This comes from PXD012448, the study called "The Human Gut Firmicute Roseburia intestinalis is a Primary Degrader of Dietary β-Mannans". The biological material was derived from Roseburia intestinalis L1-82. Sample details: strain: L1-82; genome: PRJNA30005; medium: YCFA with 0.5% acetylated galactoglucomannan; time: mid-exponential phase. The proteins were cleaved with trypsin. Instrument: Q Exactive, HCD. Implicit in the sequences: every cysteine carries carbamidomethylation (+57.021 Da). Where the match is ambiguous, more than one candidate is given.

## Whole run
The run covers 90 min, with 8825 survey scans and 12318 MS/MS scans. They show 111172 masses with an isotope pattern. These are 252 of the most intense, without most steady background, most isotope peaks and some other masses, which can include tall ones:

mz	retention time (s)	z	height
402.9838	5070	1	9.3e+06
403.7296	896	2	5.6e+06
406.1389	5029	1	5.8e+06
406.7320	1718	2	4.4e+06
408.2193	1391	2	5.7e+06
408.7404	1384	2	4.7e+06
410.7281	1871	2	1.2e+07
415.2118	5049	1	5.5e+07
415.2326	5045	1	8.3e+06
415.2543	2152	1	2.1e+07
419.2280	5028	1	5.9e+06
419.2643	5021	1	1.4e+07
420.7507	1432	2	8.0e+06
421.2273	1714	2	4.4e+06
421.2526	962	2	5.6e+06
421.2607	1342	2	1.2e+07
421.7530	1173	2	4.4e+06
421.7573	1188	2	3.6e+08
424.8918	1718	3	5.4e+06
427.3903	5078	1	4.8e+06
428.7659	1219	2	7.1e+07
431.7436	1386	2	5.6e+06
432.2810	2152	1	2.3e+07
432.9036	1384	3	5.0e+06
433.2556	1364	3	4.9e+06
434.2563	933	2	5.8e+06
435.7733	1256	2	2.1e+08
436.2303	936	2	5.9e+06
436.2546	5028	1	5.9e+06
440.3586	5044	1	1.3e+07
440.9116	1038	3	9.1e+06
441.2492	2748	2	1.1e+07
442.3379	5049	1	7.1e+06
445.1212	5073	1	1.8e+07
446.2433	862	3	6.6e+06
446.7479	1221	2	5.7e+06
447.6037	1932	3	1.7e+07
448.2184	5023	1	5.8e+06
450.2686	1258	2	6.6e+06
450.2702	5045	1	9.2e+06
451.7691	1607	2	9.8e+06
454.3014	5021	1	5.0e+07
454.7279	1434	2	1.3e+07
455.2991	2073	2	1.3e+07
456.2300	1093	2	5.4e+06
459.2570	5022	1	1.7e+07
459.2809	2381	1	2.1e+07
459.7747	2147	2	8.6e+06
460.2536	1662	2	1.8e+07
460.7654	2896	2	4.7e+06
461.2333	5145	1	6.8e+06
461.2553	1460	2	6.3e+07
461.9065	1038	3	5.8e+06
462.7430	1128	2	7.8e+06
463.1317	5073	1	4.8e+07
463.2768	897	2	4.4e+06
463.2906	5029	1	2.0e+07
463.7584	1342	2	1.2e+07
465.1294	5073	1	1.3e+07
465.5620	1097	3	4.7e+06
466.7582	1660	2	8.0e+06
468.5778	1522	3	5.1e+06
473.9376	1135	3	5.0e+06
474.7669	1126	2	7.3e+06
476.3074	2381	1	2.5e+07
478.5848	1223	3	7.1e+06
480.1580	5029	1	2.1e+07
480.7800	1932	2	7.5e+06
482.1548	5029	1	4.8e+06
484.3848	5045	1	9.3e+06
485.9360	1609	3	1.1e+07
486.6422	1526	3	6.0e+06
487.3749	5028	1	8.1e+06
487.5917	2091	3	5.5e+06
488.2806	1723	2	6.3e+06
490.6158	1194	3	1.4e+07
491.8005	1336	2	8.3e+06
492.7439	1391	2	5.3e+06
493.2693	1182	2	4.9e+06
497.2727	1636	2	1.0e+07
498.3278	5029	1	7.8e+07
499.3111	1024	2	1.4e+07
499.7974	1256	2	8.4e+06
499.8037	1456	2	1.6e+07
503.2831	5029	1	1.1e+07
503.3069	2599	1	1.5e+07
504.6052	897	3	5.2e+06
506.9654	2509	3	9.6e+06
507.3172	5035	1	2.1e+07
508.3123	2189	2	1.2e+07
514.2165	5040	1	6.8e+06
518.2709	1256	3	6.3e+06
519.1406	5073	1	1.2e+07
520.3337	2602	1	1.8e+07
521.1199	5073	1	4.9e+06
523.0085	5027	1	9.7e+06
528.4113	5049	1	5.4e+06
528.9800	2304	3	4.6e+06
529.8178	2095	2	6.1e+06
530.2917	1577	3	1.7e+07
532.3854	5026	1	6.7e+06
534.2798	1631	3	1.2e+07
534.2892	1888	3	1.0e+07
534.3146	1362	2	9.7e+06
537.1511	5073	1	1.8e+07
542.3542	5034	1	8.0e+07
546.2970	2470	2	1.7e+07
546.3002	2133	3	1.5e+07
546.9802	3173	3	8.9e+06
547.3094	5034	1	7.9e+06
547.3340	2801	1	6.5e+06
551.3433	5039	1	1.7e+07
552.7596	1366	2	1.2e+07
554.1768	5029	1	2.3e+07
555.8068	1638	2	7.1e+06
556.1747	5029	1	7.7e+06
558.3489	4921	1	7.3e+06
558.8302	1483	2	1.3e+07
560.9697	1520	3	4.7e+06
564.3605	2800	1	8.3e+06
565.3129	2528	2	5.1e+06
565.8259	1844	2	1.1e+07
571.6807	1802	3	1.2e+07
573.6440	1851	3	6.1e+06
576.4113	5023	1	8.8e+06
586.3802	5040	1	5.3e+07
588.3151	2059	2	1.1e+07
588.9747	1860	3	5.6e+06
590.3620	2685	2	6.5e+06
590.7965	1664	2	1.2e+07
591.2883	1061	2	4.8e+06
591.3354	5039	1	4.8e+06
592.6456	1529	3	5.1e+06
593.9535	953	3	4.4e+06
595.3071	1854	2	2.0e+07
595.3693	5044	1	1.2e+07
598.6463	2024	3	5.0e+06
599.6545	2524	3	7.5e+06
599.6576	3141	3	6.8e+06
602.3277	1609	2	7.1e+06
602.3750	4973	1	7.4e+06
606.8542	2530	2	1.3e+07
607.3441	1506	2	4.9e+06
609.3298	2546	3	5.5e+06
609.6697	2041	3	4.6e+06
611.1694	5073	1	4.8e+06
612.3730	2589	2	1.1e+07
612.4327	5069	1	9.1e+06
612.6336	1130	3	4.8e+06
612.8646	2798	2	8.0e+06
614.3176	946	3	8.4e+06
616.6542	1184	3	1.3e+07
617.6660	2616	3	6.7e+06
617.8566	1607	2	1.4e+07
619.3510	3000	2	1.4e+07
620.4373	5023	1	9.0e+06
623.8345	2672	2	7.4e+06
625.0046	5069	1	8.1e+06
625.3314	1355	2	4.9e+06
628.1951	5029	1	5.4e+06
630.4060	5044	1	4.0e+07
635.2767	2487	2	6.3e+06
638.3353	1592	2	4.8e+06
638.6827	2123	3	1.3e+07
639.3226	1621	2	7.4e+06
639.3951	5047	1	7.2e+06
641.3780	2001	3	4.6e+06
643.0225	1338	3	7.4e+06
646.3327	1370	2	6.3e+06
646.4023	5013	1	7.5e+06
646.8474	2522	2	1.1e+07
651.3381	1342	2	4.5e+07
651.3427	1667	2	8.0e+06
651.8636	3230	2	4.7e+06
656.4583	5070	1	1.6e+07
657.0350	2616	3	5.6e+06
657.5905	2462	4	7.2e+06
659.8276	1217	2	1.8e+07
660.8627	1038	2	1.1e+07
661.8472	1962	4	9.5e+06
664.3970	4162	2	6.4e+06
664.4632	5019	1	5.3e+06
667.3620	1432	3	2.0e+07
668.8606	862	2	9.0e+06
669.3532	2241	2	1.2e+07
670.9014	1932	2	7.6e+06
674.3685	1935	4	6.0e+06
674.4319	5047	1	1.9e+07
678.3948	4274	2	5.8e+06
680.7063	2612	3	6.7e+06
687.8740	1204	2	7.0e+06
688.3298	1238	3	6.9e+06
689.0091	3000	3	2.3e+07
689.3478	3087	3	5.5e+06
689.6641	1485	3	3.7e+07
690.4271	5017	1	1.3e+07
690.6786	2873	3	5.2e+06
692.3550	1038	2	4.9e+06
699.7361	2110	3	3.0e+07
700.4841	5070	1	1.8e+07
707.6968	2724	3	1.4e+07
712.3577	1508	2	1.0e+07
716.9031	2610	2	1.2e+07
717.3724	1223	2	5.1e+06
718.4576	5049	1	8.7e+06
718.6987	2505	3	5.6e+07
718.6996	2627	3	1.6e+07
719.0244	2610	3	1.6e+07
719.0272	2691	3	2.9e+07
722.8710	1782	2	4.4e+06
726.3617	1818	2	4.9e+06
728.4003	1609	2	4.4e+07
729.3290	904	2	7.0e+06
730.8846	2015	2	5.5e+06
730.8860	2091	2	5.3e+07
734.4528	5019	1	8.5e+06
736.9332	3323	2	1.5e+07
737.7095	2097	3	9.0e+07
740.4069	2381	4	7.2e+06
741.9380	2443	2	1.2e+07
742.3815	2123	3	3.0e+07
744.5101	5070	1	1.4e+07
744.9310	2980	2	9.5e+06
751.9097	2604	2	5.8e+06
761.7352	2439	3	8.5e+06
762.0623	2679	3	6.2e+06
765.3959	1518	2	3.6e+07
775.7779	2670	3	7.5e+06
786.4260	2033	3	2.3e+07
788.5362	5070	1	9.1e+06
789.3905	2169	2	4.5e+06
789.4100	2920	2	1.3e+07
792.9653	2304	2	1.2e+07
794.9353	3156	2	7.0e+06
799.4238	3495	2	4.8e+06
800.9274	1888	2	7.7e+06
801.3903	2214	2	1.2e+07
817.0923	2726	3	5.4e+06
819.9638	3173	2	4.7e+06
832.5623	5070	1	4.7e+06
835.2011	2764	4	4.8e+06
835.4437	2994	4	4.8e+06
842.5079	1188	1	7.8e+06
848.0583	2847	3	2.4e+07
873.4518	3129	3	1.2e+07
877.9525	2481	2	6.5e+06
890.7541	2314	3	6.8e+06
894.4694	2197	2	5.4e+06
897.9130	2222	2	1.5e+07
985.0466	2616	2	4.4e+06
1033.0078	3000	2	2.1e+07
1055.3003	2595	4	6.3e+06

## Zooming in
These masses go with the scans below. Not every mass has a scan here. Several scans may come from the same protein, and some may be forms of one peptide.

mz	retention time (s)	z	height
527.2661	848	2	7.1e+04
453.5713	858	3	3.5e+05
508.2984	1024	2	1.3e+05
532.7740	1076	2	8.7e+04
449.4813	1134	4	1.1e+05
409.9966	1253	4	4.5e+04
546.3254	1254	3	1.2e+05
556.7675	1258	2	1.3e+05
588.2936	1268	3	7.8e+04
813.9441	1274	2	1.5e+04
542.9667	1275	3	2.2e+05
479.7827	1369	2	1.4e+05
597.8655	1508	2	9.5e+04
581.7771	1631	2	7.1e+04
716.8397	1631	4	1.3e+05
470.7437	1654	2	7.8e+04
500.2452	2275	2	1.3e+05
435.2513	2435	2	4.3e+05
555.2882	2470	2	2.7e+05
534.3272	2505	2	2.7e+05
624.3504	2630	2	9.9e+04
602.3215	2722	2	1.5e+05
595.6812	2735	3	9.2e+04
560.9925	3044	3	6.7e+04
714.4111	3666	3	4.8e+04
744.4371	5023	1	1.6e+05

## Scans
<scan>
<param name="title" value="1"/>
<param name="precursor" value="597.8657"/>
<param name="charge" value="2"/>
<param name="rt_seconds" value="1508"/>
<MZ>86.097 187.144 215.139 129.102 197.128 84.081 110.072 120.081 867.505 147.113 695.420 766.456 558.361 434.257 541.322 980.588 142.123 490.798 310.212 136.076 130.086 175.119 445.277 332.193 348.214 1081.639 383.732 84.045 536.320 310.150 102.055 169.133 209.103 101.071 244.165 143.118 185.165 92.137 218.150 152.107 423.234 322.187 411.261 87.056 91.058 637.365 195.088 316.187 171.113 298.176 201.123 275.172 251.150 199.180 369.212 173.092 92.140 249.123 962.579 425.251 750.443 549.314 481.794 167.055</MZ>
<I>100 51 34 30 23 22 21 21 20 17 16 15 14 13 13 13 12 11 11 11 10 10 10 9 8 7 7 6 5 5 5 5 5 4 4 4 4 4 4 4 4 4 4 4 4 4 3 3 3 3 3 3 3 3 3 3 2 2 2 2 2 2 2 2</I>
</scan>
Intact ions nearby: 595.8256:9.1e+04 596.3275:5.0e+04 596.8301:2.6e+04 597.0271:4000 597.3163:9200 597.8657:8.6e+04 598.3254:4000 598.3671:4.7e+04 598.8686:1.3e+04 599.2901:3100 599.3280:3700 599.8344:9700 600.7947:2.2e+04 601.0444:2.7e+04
Fragment ions: 84.081 (immonium K-NH3) | 86.097 (immonium L/I) | 110.072 (immonium H) | 129.102 (y1-H2O+) | 130.086 (y1-NH3+) | 143.118 (int LG-CO) | 147.113 (y1+) | 171.113 (int LG) | 173.092 (int TA) | 187.144 (a2+) | 197.128 (b2-H2O+) | 201.123 (y2-NH3+) | 209.103 (int AH) | 215.139 (b2+) | 218.150 (y2+) | 251.150 (int HL) | 275.172 (y3+) | 298.176 (int TLT-H2O) | 310.150 (int TAH) | 310.212 (b3-H2O+) | 316.187 (int TLT) | 322.187 (int AHL) | 332.193 (y4+) | 348.214 (y7++) | 383.732 (y8++) | 411.261 (b4-H2O+) | 423.234 (int LTAH) | 425.251 (y9-H2O++) | 434.257 (y9++) | 445.277 (y5+) | 481.794 (y10-H2O++) | 490.798 (y10++) | 541.322 (y11++) | 558.361 (y6+) | 637.365 (b6+) | 695.420 (y7+) | 766.456 (y8+) | 867.505 (y9+) | 962.579 (y10-H2O+) | 980.588 (y10+) | 1081.639 (y11+)
Rank 1: ITLTAHLLGGAK [0.99]
Protein: Class II Aldolase and Adducin domain protein (fucA, C7GD22)

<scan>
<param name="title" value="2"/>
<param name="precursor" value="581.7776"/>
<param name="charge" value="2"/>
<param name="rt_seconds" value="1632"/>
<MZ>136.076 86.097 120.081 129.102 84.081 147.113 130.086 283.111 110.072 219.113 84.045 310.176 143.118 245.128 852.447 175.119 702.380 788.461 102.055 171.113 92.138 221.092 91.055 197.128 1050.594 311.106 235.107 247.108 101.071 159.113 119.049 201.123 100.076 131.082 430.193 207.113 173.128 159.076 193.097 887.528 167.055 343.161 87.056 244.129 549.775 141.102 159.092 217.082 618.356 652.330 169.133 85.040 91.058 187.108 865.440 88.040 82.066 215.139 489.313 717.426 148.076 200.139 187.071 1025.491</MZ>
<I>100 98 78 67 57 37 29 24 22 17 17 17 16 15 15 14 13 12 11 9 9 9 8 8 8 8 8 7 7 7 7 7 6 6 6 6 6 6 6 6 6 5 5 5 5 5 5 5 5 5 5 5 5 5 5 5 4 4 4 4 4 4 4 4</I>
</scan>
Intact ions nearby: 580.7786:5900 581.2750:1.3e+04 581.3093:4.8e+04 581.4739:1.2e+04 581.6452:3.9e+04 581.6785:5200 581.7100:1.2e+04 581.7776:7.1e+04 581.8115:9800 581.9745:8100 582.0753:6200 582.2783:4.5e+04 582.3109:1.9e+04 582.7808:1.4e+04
Fragment ions: 84.081 (immonium K-NH3) | 86.097 (immonium L/I) | 87.056 (immonium N) | 88.040 (immonium D) | 129.102 (y1-H2O+) | 130.086 (y1-NH3+) | 136.076 (immonium Y) | 147.113 (y1+) | 247.108 (b2-CH4SO+) | 283.111 (a2+) | 310.176 (y2+) | 311.106 (b2+) | 343.161 (int LDN) | 430.193 (int SLDN) | 549.775 (precursor-CH4SO++) | 652.330 (y5+) | 852.447 (y7+)
Rank 1: M[Oxidation]YSLDNIYK [0.70]
Protein: ABC transporter, ATP-binding protein (tcyC, C7GCP4), if the peptide is right

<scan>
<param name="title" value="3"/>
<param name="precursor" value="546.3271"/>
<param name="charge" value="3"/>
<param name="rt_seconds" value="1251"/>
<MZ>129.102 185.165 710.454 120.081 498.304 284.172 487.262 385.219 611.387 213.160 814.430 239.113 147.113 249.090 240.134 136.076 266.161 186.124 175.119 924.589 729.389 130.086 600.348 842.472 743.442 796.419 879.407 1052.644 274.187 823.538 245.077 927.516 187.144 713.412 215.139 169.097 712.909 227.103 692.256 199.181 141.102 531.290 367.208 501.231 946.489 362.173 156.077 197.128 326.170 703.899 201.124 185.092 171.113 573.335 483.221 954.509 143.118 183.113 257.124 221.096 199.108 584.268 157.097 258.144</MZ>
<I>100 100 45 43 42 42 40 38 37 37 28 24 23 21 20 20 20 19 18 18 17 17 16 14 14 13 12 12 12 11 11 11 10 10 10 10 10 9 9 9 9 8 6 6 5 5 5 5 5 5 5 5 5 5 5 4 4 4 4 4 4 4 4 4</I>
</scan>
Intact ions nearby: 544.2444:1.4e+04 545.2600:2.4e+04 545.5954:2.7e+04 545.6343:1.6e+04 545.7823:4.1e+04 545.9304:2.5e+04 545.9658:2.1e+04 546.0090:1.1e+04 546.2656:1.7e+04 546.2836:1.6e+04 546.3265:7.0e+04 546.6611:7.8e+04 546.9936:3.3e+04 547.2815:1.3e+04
Fragment ions: 129.102 (y1-H2O+) | 130.086 (y1-NH3+) | 147.113 (y1+) | 185.165 (a2+) | 187.144 (int TI-CO) | 197.128 (int TI-H2O) | 213.160 (b2+) | 215.139 (int TI) | 239.113 (int TH) | 240.134 (int EK-H2O) | 245.077 (int DE) | 258.144 (int EK) | 266.161 (y2-H2O+) | 284.172 (y2+) | 367.208 (y3-H2O+) | 385.219 (y3+) | 498.304 (y4+) | 501.231 (int DEKQ) | 611.387 (y5+) | 703.899 (y12-H2O++) | 710.454 (y6+) | 712.909 (y12++) | 713.412 (y12++ 13C) | 796.419 (b7-H2O+) | 814.430 (b7+) | 823.538 (y7+) | 924.589 (y8+) | 927.516 (b8+) | 1052.644 (y9+)
Rank 1: LVDEKQTIVIITHK [0.99]
Protein: ABC transporter, ATP-binding protein (tcyC, C7GCP4)

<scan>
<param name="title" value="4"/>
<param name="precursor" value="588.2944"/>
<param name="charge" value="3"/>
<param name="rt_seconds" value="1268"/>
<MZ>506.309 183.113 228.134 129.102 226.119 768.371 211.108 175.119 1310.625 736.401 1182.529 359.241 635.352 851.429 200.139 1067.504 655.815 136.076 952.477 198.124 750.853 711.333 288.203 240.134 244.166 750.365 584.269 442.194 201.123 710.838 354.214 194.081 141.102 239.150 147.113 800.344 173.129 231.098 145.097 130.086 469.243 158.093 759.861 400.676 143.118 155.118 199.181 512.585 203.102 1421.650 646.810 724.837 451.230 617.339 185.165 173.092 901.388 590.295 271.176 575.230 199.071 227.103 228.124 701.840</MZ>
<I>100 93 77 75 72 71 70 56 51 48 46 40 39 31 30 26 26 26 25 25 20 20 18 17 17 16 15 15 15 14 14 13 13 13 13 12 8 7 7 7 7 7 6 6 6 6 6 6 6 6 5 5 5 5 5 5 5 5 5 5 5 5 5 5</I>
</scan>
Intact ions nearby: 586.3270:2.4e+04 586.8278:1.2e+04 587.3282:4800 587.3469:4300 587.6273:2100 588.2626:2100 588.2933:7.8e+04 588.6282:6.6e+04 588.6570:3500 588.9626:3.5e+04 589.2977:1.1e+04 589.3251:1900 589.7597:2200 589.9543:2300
Fragment ions: 158.093 (y1-NH3+) | 175.119 (y1+) | 198.124 (int PQ-CO) | 200.139 (a2+) | 203.102 (int TE-CO) | 211.108 (b2-NH3+) | 226.119 (int PQ) | 228.134 (b2+) | 231.098 (int TE) | 271.176 (y2-NH3+) | 288.203 (y2+) | 354.214 (int PQK) | 359.241 (y3+) | 469.243 (int PQKD) | 506.309 (y4+) | 512.585 (y13+++) | 584.269 (int PQKDD) | 617.339 (y5-H2O+) | 635.352 (y5+) | 646.810 (y11-H2O++) | 655.815 (y11++) | 710.838 (y12-H2O++) | 711.333 (y12-NH3++) | 736.401 (y6+) | 759.861 (y13-NH3++) | 768.371 (y13++) | 851.429 (y7+) | 952.477 (y8+) | 1067.504 (y9+) | 1182.529 (y10+) | 1310.625 (y11+) | 1421.650 (y12-NH3+)
Rank 1: LNPQKDDTDTEFALR [0.99]
Protein: Thiamine diphosphokinase (ROSINTL182_09187, C7GGW6)

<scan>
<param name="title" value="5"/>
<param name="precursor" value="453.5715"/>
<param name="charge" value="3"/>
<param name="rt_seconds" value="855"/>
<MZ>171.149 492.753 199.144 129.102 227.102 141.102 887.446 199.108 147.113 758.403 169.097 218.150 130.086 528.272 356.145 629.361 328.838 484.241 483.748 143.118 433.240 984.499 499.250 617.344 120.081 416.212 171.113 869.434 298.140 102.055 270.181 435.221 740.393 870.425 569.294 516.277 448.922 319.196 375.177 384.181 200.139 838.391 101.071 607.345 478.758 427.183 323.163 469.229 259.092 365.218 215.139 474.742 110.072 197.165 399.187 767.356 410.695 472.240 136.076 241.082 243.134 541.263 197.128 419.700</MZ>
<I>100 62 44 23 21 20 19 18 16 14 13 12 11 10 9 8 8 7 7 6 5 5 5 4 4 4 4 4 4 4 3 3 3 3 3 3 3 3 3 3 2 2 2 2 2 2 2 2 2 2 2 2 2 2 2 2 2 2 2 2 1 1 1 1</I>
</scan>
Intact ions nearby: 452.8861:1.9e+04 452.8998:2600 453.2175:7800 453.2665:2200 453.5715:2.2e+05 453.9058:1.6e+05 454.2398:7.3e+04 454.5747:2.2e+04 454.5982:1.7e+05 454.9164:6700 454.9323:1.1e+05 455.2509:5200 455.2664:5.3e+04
Fragment ions: none made
Rank 1: unidentified

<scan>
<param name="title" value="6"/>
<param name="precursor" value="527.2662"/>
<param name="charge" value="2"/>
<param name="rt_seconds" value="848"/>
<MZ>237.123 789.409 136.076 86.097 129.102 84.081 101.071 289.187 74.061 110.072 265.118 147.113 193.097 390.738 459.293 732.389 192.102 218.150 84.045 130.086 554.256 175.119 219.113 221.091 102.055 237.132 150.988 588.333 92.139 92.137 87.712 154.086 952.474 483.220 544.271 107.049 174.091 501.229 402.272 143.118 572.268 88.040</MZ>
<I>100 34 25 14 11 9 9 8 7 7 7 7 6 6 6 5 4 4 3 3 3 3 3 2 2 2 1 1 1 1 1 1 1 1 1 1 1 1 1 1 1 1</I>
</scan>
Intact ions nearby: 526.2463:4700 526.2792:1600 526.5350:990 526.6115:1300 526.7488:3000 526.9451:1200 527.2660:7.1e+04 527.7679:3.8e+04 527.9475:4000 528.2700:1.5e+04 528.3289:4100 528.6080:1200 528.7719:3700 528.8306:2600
Fragment ions: 74.061 (a1+) | 84.045 (immonium E-H2O) | 84.081 (immonium K-NH3) | 86.097 (immonium L/I) | 102.055 (immonium E) | 129.102 (y1-H2O+) | 130.086 (y1-NH3+) | 136.076 (immonium Y) | 147.113 (y1+) | 193.097 (int YG-CO) | 218.150 (y2+) | 221.091 (int YG) | 237.123 (a2+) | 265.118 (b2+) | 289.187 (y3+) | 402.272 (y4+) | 459.293 (y5+) | 588.333 (y6+) | 732.389 (y8+) | 789.409 (y9+) | 952.474 (y10+)
Rank 1: TYGGSEGLAAK [0.99]
Protein: Flagellar protein FliL (fliL, C7GBU9)

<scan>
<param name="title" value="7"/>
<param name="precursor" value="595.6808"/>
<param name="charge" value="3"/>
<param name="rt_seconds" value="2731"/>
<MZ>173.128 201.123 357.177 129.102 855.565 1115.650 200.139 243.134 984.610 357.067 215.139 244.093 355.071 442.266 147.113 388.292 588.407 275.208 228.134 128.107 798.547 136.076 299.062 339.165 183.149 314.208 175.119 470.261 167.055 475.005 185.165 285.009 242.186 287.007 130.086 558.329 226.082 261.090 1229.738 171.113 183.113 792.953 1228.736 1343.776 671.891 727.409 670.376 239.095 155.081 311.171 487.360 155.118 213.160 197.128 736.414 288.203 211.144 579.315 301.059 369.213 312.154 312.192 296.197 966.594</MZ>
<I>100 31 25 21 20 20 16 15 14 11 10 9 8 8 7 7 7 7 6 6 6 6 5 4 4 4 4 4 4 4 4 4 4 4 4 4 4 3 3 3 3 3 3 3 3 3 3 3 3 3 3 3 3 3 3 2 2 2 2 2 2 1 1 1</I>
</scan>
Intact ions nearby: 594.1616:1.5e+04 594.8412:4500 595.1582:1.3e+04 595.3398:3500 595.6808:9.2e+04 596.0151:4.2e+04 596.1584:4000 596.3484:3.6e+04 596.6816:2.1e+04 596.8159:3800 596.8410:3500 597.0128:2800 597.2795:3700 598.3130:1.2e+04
Fragment ions: 129.102 (y1-H2O+) | 130.086 (y1-NH3+) | 147.113 (y1+) | 155.081 (int GP) | 173.128 (a2+) | 183.113 (b2-H2O+) | 183.149 (int PI-CO) | 185.165 (int VL-CO) | 197.128 (int IT-H2O) | 200.139 (int NI-CO) | 201.123 (b2+) | 211.144 (int PI) | 213.160 (int VL) | 215.139 (int IT) | 226.082 (int EN-H2O) | 228.134 (int NI) | 242.186 (int LK) | 243.134 (int LE) | 244.093 (int EN) | 261.090 (int ME) | 275.208 (y2+) | 296.197 (b3-H2O+) | 312.192 (int PIT) | 314.208 (b3+) | 339.165 (int LEN-H2O) | 357.177 (int LEN) | 369.213 (int GPIT) | 388.292 (y3+) | 470.261 (int LENI) | 487.360 (y4+) | 558.329 (y10++) | 588.407 (y5+) | 670.376 (b6+) | 671.891 (y12++) | 727.409 (y13-H2O++) | 736.414 (y13++) | 792.953 (y14++) | 798.547 (y7+) | 855.565 (y8+) | 966.594 (y9-H2O+) | 984.610 (y9+) | 1115.650 (y10+) | 1228.736 (y11+) | 1229.738 (y11+ 13C)
Rank 1: TVLENIMEGPITVLKK [0.99]
Protein: ABC transporter, ATP-binding protein (tcyC, C7GCP4)

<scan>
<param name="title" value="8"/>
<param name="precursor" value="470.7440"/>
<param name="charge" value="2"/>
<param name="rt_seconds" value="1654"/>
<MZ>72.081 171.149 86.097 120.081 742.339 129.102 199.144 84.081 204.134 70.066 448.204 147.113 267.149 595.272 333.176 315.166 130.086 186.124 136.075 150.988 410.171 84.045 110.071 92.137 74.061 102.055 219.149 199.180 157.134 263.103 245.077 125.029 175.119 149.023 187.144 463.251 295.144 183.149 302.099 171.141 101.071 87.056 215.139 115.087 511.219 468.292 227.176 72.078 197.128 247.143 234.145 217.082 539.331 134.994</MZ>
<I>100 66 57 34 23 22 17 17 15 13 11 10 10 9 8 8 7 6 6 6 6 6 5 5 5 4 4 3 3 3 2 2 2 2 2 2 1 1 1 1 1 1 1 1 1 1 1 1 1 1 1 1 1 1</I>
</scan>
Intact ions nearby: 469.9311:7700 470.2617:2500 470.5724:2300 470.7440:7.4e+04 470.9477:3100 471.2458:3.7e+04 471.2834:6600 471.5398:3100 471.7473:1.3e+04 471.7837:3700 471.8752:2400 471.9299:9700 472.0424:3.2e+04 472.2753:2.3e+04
Fragment ions: 72.081 (immonium V) | 84.045 (immonium E-H2O) | 84.081 (immonium K-NH3) | 102.055 (immonium E) | 120.081 (immonium F) | 129.102 (y1-H2O+) | 130.086 (y1-NH3+) | 147.113 (y1+) | 171.149 (a2+) | 186.124 (y2-H2O+) | 199.144 (b2+) | 204.134 (y2+) | 217.082 (int DE-CO) | 219.149 (int VF-CO) | 245.077 (int DE) | 247.143 (int VF) | 263.103 (int FD) | 267.149 (int FF-CO) | 295.144 (int FF) | 302.099 (int DEG) | 315.166 (y3-H2O+) | 333.176 (y3+) | 410.171 (int FFD) | 448.204 (y4+) | 595.272 (y5+) | 742.339 (y6+)
Rank 1: VVFFDEGK [0.99]
Protein: ABC transporter, ATP-binding protein (tcyC, C7GCP4)

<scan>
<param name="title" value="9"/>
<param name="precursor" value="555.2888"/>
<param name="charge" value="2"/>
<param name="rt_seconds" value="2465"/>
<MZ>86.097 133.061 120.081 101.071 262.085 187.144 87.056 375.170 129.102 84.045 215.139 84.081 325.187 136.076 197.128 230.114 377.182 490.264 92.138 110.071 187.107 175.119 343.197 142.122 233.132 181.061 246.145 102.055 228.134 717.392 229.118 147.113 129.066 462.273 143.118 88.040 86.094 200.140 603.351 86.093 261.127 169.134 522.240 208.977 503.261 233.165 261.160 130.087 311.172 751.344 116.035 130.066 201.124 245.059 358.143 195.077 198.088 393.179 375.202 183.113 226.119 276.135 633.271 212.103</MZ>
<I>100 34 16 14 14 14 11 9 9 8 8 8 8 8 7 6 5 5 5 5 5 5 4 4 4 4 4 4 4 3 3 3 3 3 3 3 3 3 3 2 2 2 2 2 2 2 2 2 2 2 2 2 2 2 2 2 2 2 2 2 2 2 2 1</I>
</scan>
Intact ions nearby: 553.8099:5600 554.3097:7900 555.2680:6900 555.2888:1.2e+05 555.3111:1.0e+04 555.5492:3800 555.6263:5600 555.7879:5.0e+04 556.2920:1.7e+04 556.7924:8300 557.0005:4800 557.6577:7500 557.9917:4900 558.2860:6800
Fragment ions: 84.045 (immonium Q-NH3) | 86.097 (immonium L/I) | 87.056 (immonium N) | 101.071 (immonium Q) | 116.035 (y1-NH3+) | 120.081 (immonium F) | 133.061 (y1+) | 187.144 (a2+) | 197.128 (b2-H2O+) | 212.103 (int TQ-H2O) | 215.139 (b2+) | 228.134 (y2-H2O+) | 229.118 (y2-NH3+) | 230.114 (int TQ) | 233.132 (int M[Oxidation]L-CO) | 233.165 (int FL-CO) | 246.145 (y2+) | 261.127 (int M[Oxidation]L) | 261.160 (int FL) | 262.085 (int NM[Oxidation]) | 276.135 (int QF) | 325.187 (b3-H2O+) | 343.197 (b3+) | 375.170 (y3-H2O+) | 375.202 (int FLN) | 377.182 (int TQF) | 393.179 (y3+) | 462.273 (a4+) | 490.264 (b4+) | 503.261 (int QFLN) | 522.240 (int FLNM[Oxidation]) | 603.351 (b5+) | 717.392 (b6+)
Rank 1: ITQFLNM[Oxidation]LN [0.99]
Protein: ABC transporter, ATP-binding protein (tcyC, C7GCP4)

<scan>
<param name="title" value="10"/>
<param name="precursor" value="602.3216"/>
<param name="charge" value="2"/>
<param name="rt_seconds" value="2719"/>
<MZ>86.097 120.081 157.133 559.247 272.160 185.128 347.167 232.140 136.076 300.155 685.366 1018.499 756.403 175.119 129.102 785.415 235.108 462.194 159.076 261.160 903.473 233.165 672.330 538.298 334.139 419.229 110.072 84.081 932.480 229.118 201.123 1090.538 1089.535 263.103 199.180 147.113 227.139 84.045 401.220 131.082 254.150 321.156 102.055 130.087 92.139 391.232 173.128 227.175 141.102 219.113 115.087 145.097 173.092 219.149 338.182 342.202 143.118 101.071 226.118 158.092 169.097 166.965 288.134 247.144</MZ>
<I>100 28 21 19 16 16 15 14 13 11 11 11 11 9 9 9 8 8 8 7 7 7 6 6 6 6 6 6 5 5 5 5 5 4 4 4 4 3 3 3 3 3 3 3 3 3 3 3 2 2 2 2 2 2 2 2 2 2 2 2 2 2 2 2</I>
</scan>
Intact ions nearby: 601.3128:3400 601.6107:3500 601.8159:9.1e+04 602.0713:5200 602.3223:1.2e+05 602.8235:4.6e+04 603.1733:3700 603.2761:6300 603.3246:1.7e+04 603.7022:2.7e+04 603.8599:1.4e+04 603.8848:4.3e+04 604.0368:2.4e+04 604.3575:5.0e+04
Fragment ions: none made
Rank 1: unidentified

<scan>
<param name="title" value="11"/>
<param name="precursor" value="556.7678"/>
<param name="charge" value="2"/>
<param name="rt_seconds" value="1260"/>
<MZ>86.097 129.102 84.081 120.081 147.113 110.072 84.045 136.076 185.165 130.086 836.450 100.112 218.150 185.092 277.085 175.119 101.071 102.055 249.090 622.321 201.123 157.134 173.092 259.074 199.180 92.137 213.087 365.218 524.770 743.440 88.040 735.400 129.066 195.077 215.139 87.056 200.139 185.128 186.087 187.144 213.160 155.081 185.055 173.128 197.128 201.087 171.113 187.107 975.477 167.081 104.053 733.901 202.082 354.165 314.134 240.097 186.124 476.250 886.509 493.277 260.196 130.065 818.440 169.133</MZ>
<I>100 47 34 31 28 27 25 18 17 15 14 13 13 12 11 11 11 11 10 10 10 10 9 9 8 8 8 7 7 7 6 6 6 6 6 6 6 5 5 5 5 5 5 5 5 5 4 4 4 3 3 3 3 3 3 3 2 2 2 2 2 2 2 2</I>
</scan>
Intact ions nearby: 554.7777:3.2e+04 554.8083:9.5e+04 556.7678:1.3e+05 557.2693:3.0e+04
Fragment ions: 84.045 (immonium E-H2O) | 84.081 (immonium K-NH3) | 86.097 (immonium L/I) | 101.071 (immonium Q) | 102.055 (immonium E) | 104.053 (immonium M) | 120.081 (immonium F) | 129.102 (y1-H2O+) | 130.086 (y1-NH3+) | 147.113 (y1+) | 187.144 (int TL-CO) | 197.128 (int TL-H2O) | 200.139 (y2-H2O+) | 201.123 (y2-NH3+) | 213.087 (b2-CH4SO+) | 215.139 (int TL) | 218.150 (y2+) | 249.090 (a2+) | 259.074 (b2-H2O+) | 277.085 (b2+) | 314.134 (b3-CH4SO+) | 365.218 (y3+) | 476.250 (y4-NH3+) | 493.277 (y4+) | 524.770 (precursor-CH4SO++) | 622.321 (y5+) | 735.400 (y6+) | 818.440 (y7-H2O+) | 836.450 (y7+)
Rank 1: M[Oxidation]ETLEQFAK [0.99]
Protein: Class II Aldolase and Adducin domain protein (fucA, C7GD22)

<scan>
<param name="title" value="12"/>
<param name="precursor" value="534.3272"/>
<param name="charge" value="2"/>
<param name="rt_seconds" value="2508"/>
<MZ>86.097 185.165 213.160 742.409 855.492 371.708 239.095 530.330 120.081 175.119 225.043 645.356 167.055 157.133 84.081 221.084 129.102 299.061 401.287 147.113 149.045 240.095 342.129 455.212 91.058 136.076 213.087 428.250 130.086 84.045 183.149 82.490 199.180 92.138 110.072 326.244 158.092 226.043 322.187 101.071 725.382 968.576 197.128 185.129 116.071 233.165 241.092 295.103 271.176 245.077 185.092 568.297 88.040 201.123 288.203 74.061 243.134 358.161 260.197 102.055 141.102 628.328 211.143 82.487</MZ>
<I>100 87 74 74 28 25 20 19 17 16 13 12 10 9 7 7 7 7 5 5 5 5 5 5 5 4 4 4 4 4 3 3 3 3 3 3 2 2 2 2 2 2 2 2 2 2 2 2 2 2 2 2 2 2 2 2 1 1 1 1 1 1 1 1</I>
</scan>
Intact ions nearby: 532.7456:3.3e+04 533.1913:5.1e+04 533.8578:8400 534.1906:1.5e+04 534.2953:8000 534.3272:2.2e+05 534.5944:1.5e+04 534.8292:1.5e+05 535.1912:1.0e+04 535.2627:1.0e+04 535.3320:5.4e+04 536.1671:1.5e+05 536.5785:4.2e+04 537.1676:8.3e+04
Fragment ions: 84.045 (immonium E-H2O) | 86.097 (immonium L/I) | 88.040 (immonium D) | 102.055 (immonium E) | 158.092 (y1-NH3+) | 175.119 (y1+) | 183.149 (int LP-CO) | 185.092 (int PD-CO) | 185.165 (a2+) | 211.143 (int LP) | 213.087 (int PD) | 213.160 (b2+) | 243.134 (int EL) | 245.077 (int DE) | 271.176 (y2-NH3+) | 288.203 (y2+) | 326.244 (b3+) | 342.129 (int PDE) | 358.161 (int DEL) | 371.708 (y6++) | 401.287 (y3+) | 428.250 (y7++) | 455.212 (int LPDE) | 530.330 (y4+) | 568.297 (int PDELL) | 628.328 (y5-NH3+) | 645.356 (y5+) | 725.382 (y6-NH3+) | 742.409 (y6+) | 855.492 (y7+) | 968.576 (y8+)
Rank 1: VILPDELLR [0.99]
Protein: Toxin-antitoxin system, toxin component, PIN family (RIL182_00502, C7GBD8)

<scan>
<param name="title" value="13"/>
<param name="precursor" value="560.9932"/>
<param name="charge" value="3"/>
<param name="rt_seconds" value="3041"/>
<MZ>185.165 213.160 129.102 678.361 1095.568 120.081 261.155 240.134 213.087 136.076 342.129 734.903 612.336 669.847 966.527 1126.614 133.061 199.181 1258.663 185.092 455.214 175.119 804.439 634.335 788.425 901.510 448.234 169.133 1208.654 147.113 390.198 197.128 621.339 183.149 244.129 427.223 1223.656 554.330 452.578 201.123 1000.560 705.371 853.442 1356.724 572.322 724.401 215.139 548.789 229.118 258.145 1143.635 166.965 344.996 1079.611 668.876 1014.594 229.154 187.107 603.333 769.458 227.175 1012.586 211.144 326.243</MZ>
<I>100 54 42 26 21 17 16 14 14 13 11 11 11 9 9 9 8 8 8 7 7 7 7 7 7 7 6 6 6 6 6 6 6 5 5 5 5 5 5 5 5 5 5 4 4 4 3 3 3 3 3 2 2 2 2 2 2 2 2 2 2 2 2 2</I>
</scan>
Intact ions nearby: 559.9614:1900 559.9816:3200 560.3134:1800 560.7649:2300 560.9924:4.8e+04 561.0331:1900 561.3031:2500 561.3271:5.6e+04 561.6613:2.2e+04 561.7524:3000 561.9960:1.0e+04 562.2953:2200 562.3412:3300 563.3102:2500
Compared with scan 12, the neutral mass is about 613.32 Da heavier. The peaks in common include that scan's b2+ and b3+. Shifted by that mass: that scan's y1+ to 788.425 (y6+ here), y2+ to 901.510 (y7+ here), y3+ to 1014.594 (y8+ here), y4+ to 1143.635 (y9+ here), y5+ to 1258.663 (y10+ here).
Fragment ions: 133.061 (y1+) | 183.149 (int LP-CO) | 185.092 (int PD-CO) | 185.165 (a2+) | 199.181 (int IL-CO) | 211.144 (int LP) | 213.087 (int PD) | 213.160 (b2+) | 227.175 (int IL) | 240.134 (int EK-H2O) | 244.129 (y2-NH3+) | 258.145 (int EK) | 261.155 (y2+) | 326.243 (b3+) | 342.129 (int PDE) | 390.198 (y3+) | 452.578 (y11+++) | 455.214 (int LPDE) | 572.322 (y9++) | 669.847 (y11-NH3++) | 678.361 (y11++) | 724.401 (int PDELLR) | 734.903 (y12++) | 788.425 (y6+) | 901.510 (y7+) | 1014.594 (y8+) | 1126.614 (y9-NH3+) | 1143.635 (y9+) | 1258.663 (y10+)
Rank 1: VILPDELLRELEKN [0.99]
Protein: Toxin-antitoxin system, toxin component, PIN family (RIL182_00502, C7GBD8)

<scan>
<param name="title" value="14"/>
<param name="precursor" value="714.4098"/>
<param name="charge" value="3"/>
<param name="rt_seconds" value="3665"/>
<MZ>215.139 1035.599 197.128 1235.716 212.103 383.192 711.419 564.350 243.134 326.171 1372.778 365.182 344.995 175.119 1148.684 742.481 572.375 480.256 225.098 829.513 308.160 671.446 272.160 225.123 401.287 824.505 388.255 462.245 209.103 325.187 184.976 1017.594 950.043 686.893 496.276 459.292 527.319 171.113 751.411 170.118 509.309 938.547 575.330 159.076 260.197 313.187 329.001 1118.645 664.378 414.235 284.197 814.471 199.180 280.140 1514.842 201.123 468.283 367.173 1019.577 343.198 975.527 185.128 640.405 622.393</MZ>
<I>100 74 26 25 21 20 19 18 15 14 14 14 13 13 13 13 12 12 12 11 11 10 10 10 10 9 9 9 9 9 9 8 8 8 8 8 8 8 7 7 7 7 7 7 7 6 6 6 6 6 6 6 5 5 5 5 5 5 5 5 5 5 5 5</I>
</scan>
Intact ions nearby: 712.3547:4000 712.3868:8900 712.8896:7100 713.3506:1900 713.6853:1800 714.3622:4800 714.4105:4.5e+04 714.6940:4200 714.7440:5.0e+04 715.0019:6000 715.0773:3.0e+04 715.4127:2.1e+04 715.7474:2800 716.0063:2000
Fragment ions: 159.076 (int TG) | 175.119 (y1+) | 185.128 (int LA) | 201.123 (int SI) | 209.103 (int AH) | 212.103 (int PN) | 215.139 (a2+) | 225.098 (int HS) | 225.123 (b2-H2O+) | 243.134 (b2+) | 272.160 (int ITG) | 280.140 (int AAH) | 325.187 (int IPN) | 326.171 (b3-H2O+) | 367.173 (int AAHS) | 383.192 (b4-H2O+) | 401.287 (y3+) | 496.276 (b5-H2O+) | 564.350 (y4+) | 686.893 (y11++) | 711.419 (y5+) | 814.471 (y14++) | 824.505 (y6+) | 938.547 (y7+) | 950.043 (y17++) | 975.527 (b10-H2O+) | 1035.599 (y8+) | 1148.684 (y9+) | 1235.716 (y10+) | 1372.778 (y11+) | 1514.842 (y13+)
Rank 1: EITGILAAHSIPNLFYILR [0.99]
Protein: Toxin-antitoxin system, toxin component, PIN family (RIL182_00502, C7GBD8)
Apparently also in the isolation window: IGLGSVIIGNVTSTSAVIAGAIK [z=3] - 171.113 (b2+) | 260.197 (y2+) | 284.197 (b3+) | 388.255 (y4+) | 459.292 (y5+) | 527.319 (b6+) | 572.375 (y6+) | 640.405 (b7+) | 671.446 (y7+) | 742.481 (y8+) | 829.513 (y9+) | 1017.594 (y11+) | 1118.645 (y12+)

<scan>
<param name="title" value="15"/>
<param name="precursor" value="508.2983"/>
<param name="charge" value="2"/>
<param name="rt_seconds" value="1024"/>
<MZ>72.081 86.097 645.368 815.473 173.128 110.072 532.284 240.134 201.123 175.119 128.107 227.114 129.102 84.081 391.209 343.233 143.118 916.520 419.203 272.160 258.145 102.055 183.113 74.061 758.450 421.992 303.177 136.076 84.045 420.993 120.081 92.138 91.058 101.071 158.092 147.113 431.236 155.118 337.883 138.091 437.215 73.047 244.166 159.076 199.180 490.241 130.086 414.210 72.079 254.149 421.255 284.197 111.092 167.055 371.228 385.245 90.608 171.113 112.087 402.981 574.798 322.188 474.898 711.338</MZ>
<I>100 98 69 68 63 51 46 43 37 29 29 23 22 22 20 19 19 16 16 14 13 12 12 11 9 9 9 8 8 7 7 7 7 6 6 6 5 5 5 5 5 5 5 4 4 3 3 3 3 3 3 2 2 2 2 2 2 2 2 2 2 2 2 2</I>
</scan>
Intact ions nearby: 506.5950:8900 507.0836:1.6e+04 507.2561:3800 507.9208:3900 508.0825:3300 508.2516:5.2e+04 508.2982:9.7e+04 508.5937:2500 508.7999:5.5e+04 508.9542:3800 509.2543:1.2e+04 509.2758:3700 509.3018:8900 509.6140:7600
Fragment ions: none made
Rank 1: not identified

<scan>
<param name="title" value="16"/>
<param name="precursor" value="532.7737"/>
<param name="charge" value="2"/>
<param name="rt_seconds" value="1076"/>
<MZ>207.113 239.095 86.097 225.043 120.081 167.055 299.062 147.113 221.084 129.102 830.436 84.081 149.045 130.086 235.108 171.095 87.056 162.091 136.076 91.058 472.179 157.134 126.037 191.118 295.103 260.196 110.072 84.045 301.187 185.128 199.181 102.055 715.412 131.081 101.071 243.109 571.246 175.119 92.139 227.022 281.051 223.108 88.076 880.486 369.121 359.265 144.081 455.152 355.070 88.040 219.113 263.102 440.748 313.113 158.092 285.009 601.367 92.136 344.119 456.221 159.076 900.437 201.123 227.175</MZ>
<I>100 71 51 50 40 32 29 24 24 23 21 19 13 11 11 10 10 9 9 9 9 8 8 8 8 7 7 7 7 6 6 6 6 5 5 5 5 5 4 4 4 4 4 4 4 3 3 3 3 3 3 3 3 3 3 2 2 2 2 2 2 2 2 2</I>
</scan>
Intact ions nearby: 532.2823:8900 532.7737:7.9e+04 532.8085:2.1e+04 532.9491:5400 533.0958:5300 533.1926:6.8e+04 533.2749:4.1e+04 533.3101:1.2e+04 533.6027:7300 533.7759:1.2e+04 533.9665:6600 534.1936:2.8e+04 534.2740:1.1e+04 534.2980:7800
Fragment ions: 84.045 (immonium Q-NH3) | 84.081 (immonium K-NH3) | 86.097 (immonium L/I) | 87.056 (immonium N) | 88.040 (immonium D) | 101.071 (immonium Q) | 120.081 (immonium F) | 129.102 (y1-H2O+) | 130.086 (y1-NH3+) | 147.113 (y1+) | 207.113 (a2+) | 235.108 (b2+) | 260.196 (y2+) | 301.187 (y5++) | 344.119 (int DNN) | 359.265 (y3+) | 456.221 (int NNQV) | 472.179 (int DNNQ) | 601.367 (y5+) | 715.412 (y6+) | 830.436 (y7+)
Rank 1: SFDNNQVLK [0.99]
Protein: ABC transporter, ATP-binding protein (tcyC, C7GCP4)

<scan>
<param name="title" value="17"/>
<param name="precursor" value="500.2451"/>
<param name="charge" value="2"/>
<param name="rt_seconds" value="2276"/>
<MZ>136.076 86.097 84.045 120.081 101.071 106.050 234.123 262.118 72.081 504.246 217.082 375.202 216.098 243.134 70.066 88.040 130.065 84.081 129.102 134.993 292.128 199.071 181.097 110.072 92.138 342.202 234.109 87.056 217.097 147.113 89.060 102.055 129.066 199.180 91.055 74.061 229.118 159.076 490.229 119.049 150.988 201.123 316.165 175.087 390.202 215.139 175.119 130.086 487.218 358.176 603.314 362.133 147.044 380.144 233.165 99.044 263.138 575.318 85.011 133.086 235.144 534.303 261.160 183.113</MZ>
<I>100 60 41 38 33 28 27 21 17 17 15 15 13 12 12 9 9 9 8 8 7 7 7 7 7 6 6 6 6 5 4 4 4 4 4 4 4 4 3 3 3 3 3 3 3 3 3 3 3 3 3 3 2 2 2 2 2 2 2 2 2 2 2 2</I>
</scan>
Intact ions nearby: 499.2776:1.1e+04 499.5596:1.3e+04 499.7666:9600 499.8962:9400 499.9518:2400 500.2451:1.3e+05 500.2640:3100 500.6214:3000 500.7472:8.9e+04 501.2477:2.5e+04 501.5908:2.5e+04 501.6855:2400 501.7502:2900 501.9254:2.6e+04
Fragment ions: 72.081 (immonium V) | 84.045 (immonium E-H2O) | 86.097 (immonium L/I) | 87.056 (a1+) | 88.040 (y1-H2O+) | 101.071 (immonium Q) | 102.055 (immonium E) | 106.050 (y1+) | 120.081 (immonium F) | 136.076 (immonium Y) | 201.123 (int EV-CO) | 215.139 (int IE-CO) | 216.098 (y2-H2O+) | 217.082 (y2-NH3+) | 229.118 (int EV) | 233.165 (int FI-CO) | 234.109 (y2+) | 234.123 (a2+) | 235.144 (int VY-CO) | 243.134 (int IE) | 261.160 (int FI) | 262.118 (b2+) | 263.138 (int VY) | 292.128 (int YQ) | 342.202 (int IEV) | 358.176 (b3-NH3+) | 375.202 (b3+) | 380.144 (y3-NH3+) | 390.202 (int FIE) | 487.218 (b4-NH3+) | 504.246 (b4+) | 575.318 (a5+) | 603.314 (b5+)
Rank 1: NFIEVYQS [0.90]
Protein: Cytidylate kinase (cmk_5, C7G7C3)

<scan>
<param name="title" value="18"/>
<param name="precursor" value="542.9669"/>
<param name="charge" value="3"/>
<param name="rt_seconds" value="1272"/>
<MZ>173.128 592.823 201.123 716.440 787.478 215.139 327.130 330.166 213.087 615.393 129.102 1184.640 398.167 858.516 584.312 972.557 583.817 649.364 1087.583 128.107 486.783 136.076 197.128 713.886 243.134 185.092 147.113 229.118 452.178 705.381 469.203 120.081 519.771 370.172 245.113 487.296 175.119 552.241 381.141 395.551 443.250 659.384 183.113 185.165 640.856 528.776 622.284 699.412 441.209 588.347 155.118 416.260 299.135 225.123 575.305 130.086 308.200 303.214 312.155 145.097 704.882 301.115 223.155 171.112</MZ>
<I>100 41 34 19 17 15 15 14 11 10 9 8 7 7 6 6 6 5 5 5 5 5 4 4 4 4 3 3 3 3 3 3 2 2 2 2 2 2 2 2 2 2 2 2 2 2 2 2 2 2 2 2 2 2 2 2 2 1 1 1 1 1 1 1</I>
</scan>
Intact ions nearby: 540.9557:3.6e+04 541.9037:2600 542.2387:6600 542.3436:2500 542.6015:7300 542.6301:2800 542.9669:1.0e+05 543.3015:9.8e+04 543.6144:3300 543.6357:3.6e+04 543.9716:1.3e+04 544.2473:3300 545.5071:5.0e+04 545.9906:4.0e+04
Fragment ions: 129.102 (y1-H2O+) | 130.086 (y1-NH3+) | 147.113 (y1+) | 173.128 (a2+) | 183.113 (b2-H2O+) | 185.092 (int PD-CO) | 201.123 (b2+) | 213.087 (int PD) | 215.139 (int EL-CO) | 225.123 (int EL-H2O) | 229.118 (int VE) | 243.134 (int EL) | 301.115 (int DNA) | 303.214 (y2+) | 308.200 (y6++) | 312.155 (b3-H2O+) | 327.130 (int PDN) | 330.166 (b3+) | 398.167 (int PDNA) | 443.250 (b4+) | 469.203 (int PDNAA) | 486.783 (y10++) | 583.817 (y12-H2O++) | 584.312 (y12-NH3++) | 592.823 (y12++) | 615.393 (y6+) | 640.856 (y13-NH3++) | 649.364 (y13++) | 699.412 (y7-NH3+) | 704.882 (y14-H2O++) | 713.886 (y14++) | 716.440 (y7+) | 787.478 (y8+) | 858.516 (y9+) | 972.557 (y10+) | 1087.583 (y11+) | 1184.640 (y12+)
Rank 1: TVELPDNAATAGALRK [0.99]
Protein: Large ribosomal subunit protein uL30 (rpmD, C7GCY6)

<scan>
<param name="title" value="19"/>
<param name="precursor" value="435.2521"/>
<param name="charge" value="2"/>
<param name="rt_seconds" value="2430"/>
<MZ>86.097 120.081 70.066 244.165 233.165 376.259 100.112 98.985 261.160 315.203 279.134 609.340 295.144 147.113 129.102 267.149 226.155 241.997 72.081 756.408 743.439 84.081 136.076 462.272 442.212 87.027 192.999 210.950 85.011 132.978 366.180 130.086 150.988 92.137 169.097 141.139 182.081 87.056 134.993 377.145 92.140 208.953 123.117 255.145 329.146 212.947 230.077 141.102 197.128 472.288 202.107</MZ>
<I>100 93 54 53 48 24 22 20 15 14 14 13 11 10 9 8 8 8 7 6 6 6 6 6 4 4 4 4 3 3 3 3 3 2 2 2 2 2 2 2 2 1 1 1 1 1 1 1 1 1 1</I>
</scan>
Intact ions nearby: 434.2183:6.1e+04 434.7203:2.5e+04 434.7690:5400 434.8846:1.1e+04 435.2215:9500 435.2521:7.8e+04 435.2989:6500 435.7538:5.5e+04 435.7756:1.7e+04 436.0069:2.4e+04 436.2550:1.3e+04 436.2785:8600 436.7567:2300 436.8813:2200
Fragment ions: 70.066 (immonium P) | 84.081 (immonium K-NH3) | 86.097 (immonium L/I) | 120.081 (immonium F) | 129.102 (y1-H2O+) | 130.086 (y1-NH3+) | 141.102 (int AP-CO) | 147.113 (y1+) | 169.097 (int AP) | 226.155 (y2-H2O+) | 233.165 (a2+) | 244.165 (y2+) | 261.160 (b2+) | 267.149 (int FF-CO) | 295.144 (int FF) | 315.203 (y3+) | 366.180 (int FFA) | 442.212 (int FFF) | 462.272 (y4+) | 609.340 (y5+) | 756.408 (y6+)
Rank 1: LFFFAPK [0.99]
Protein: Cytidylate kinase (cmk_5, C7G7C3)

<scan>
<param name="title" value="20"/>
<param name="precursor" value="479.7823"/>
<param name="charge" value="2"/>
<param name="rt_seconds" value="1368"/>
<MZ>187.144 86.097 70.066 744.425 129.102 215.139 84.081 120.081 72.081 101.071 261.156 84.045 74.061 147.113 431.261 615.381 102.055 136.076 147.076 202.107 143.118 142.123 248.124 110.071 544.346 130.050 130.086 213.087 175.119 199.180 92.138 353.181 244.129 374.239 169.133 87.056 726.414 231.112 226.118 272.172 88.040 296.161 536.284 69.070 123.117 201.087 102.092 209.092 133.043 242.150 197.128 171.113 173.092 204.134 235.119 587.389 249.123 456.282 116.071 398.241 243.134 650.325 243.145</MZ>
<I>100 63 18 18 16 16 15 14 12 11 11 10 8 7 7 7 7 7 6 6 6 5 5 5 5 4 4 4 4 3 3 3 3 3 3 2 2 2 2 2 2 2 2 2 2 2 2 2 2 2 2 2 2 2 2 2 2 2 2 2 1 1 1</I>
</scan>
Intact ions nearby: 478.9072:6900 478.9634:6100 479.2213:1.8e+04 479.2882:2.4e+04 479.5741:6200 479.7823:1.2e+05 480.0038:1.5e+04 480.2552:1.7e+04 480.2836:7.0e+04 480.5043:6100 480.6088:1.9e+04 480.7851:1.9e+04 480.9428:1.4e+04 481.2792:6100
Fragment ions: 74.061 (a1+) | 84.045 (immonium E-H2O) | 84.081 (immonium K-NH3) | 86.097 (immonium L/I) | 87.056 (immonium N) | 102.055 (immonium E) | 129.102 (y1-H2O+) | 130.086 (y1-NH3+) | 143.118 (int LG-CO) | 147.113 (y1+) | 171.113 (int LG) | 173.092 (int EA-CO) | 187.144 (a2+) | 197.128 (b2-H2O+) | 201.087 (int EA) | 215.139 (b2+) | 242.150 (int ALG) | 243.134 (int IE) | 243.145 (y2-H2O+) | 244.129 (y2-NH3+) | 261.156 (y2+) | 374.239 (y3+) | 398.241 (int LGLN) | 431.261 (y4+) | 544.346 (y5+) | 615.381 (y6+) | 726.414 (y7-H2O+) | 744.425 (y7+)
Rank 1: TIEALGLNK [0.99]
Protein: Large ribosomal subunit protein uL30 (rpmD, C7GCY6)

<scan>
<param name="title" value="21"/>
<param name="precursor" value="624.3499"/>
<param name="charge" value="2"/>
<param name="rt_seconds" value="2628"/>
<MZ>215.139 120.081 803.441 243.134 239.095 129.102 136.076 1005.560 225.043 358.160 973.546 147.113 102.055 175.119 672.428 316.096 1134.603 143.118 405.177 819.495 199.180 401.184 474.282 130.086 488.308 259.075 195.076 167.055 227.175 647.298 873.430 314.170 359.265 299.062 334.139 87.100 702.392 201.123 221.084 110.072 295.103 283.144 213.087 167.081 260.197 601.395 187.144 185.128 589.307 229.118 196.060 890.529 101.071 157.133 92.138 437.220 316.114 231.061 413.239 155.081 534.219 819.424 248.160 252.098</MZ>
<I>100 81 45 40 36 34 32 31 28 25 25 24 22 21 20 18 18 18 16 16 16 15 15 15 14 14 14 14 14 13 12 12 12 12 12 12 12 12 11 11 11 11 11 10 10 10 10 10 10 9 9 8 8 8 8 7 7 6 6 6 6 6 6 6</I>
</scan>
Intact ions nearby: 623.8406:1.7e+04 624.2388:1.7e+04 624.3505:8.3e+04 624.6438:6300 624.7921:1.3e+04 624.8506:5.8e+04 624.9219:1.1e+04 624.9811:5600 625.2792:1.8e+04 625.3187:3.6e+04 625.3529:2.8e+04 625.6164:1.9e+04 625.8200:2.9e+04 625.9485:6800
Fragment ions: 102.055 (immonium E) | 120.081 (immonium F) | 129.102 (y1-H2O+) | 130.086 (y1-NH3+) | 147.113 (y1+) | 215.139 (a2+) | 243.134 (b2+) | 260.197 (y2+) | 314.170 (int AIE) | 316.114 (int EDA) | 334.139 (int DAF) | 358.160 (b3+) | 359.265 (y3+) | 405.177 (int DAFA) | 413.239 (int AIEV) | 488.308 (y4+) | 601.395 (y5+) | 647.298 (b6+) | 672.428 (y6+) | 819.495 (y7+) | 890.529 (y8+) | 1005.560 (y9+) | 1134.603 (y10+)
Rank 1: IEDAFAIEVLK [0.99]
Protein: Thiamine diphosphokinase (ROSINTL182_09187, C7GGW6)
Apparently also in the isolation window: EM[Oxidation]GITLDWIR [z=2] - 175.119 (y1+) | 474.282 (y3+) | 589.307 (y4+) | 702.392 (y5+) | 803.441 (y6+) | 973.546 (y8+)

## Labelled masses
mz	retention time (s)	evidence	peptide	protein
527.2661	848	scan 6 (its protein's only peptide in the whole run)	TYGGSEGLAAK	fliL (rests on one peptide)
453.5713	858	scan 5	not assigned	-
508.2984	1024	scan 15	not assigned	-
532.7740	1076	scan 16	SFDNNQVLK	tcyC
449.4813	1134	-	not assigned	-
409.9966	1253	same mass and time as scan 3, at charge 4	LVDEKQTIVIITHK	tcyC
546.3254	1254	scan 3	LVDEKQTIVIITHK	tcyC
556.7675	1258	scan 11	M[Oxidation]ETLEQFAK	fucA
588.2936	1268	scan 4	LNPQKDDTDTEFALR	Thiamine diphosphokinase (C7GGW6)
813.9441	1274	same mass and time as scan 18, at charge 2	TVELPDNAATAGALRK	rpmD
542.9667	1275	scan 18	TVELPDNAATAGALRK	rpmD
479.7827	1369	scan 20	TIEALGLNK	rpmD
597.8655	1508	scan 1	ITLTAHLLGGAK	fucA
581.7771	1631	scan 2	M[Oxidation]YSLDNIYK (uncertain)	tcyC, if the peptide is right
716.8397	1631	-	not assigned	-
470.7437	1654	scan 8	VVFFDEGK	tcyC
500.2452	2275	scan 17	NFIEVYQS	Cytidylate kinase (C7G7C3)
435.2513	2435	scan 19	LFFFAPK	Cytidylate kinase (C7G7C3)
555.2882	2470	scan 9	ITQFLNM[Oxidation]LN	tcyC
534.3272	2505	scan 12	VILPDELLR	Toxin-antitoxin system, toxin component, PIN family (C7GBD8)
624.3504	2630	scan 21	IEDAFAIEVLK	Thiamine diphosphokinase (C7GGW6)
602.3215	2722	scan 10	not assigned	-
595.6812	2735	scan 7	TVLENIMEGPITVLKK	tcyC
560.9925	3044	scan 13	VILPDELLRELEKN	Toxin-antitoxin system, toxin component, PIN family (C7GBD8)
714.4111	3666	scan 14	EITGILAAHSIPNLFYILR	Toxin-antitoxin system, toxin component, PIN family (C7GBD8)
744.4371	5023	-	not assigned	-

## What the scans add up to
- Scans 1 and 11: 2 peptides of Class II Aldolase and Adducin domain protein (fucA, C7GD22). These scans cover residues 177-197 of its 242 residues.
- Scans 3, 7, 8, 9 and 16: 5 peptides of ABC transporter, ATP-binding protein (tcyC, C7GCP4). These scans cover residues 10-18, 101-116, 190-203, 214-221 and 239-247 of its 247 residues. Scan 2 may belong here too.
- Scans 4 and 21: 2 peptides of Thiamine diphosphokinase (ROSINTL182_09187, C7GGW6). These scans cover residues 19-29 and 82-96 of its 231 residues.
- Scans 12, 13 and 14: 3 peptides of Toxin-antitoxin system, toxin component, PIN family (RIL182_00502, C7GBD8). These scans cover residues 35-53 and 126-139 of its 139 residues.
- Scans 17 and 19: 2 peptides of Cytidylate kinase (cmk_5, C7G7C3). These scans cover residues 127-133 and 200-207 of its 207 residues.
- Scans 18 and 20: 2 peptides of Large ribosomal subunit protein uL30 (rpmD, C7GCY6). These scans cover residues 24-32 and 36-51 of its 61 residues.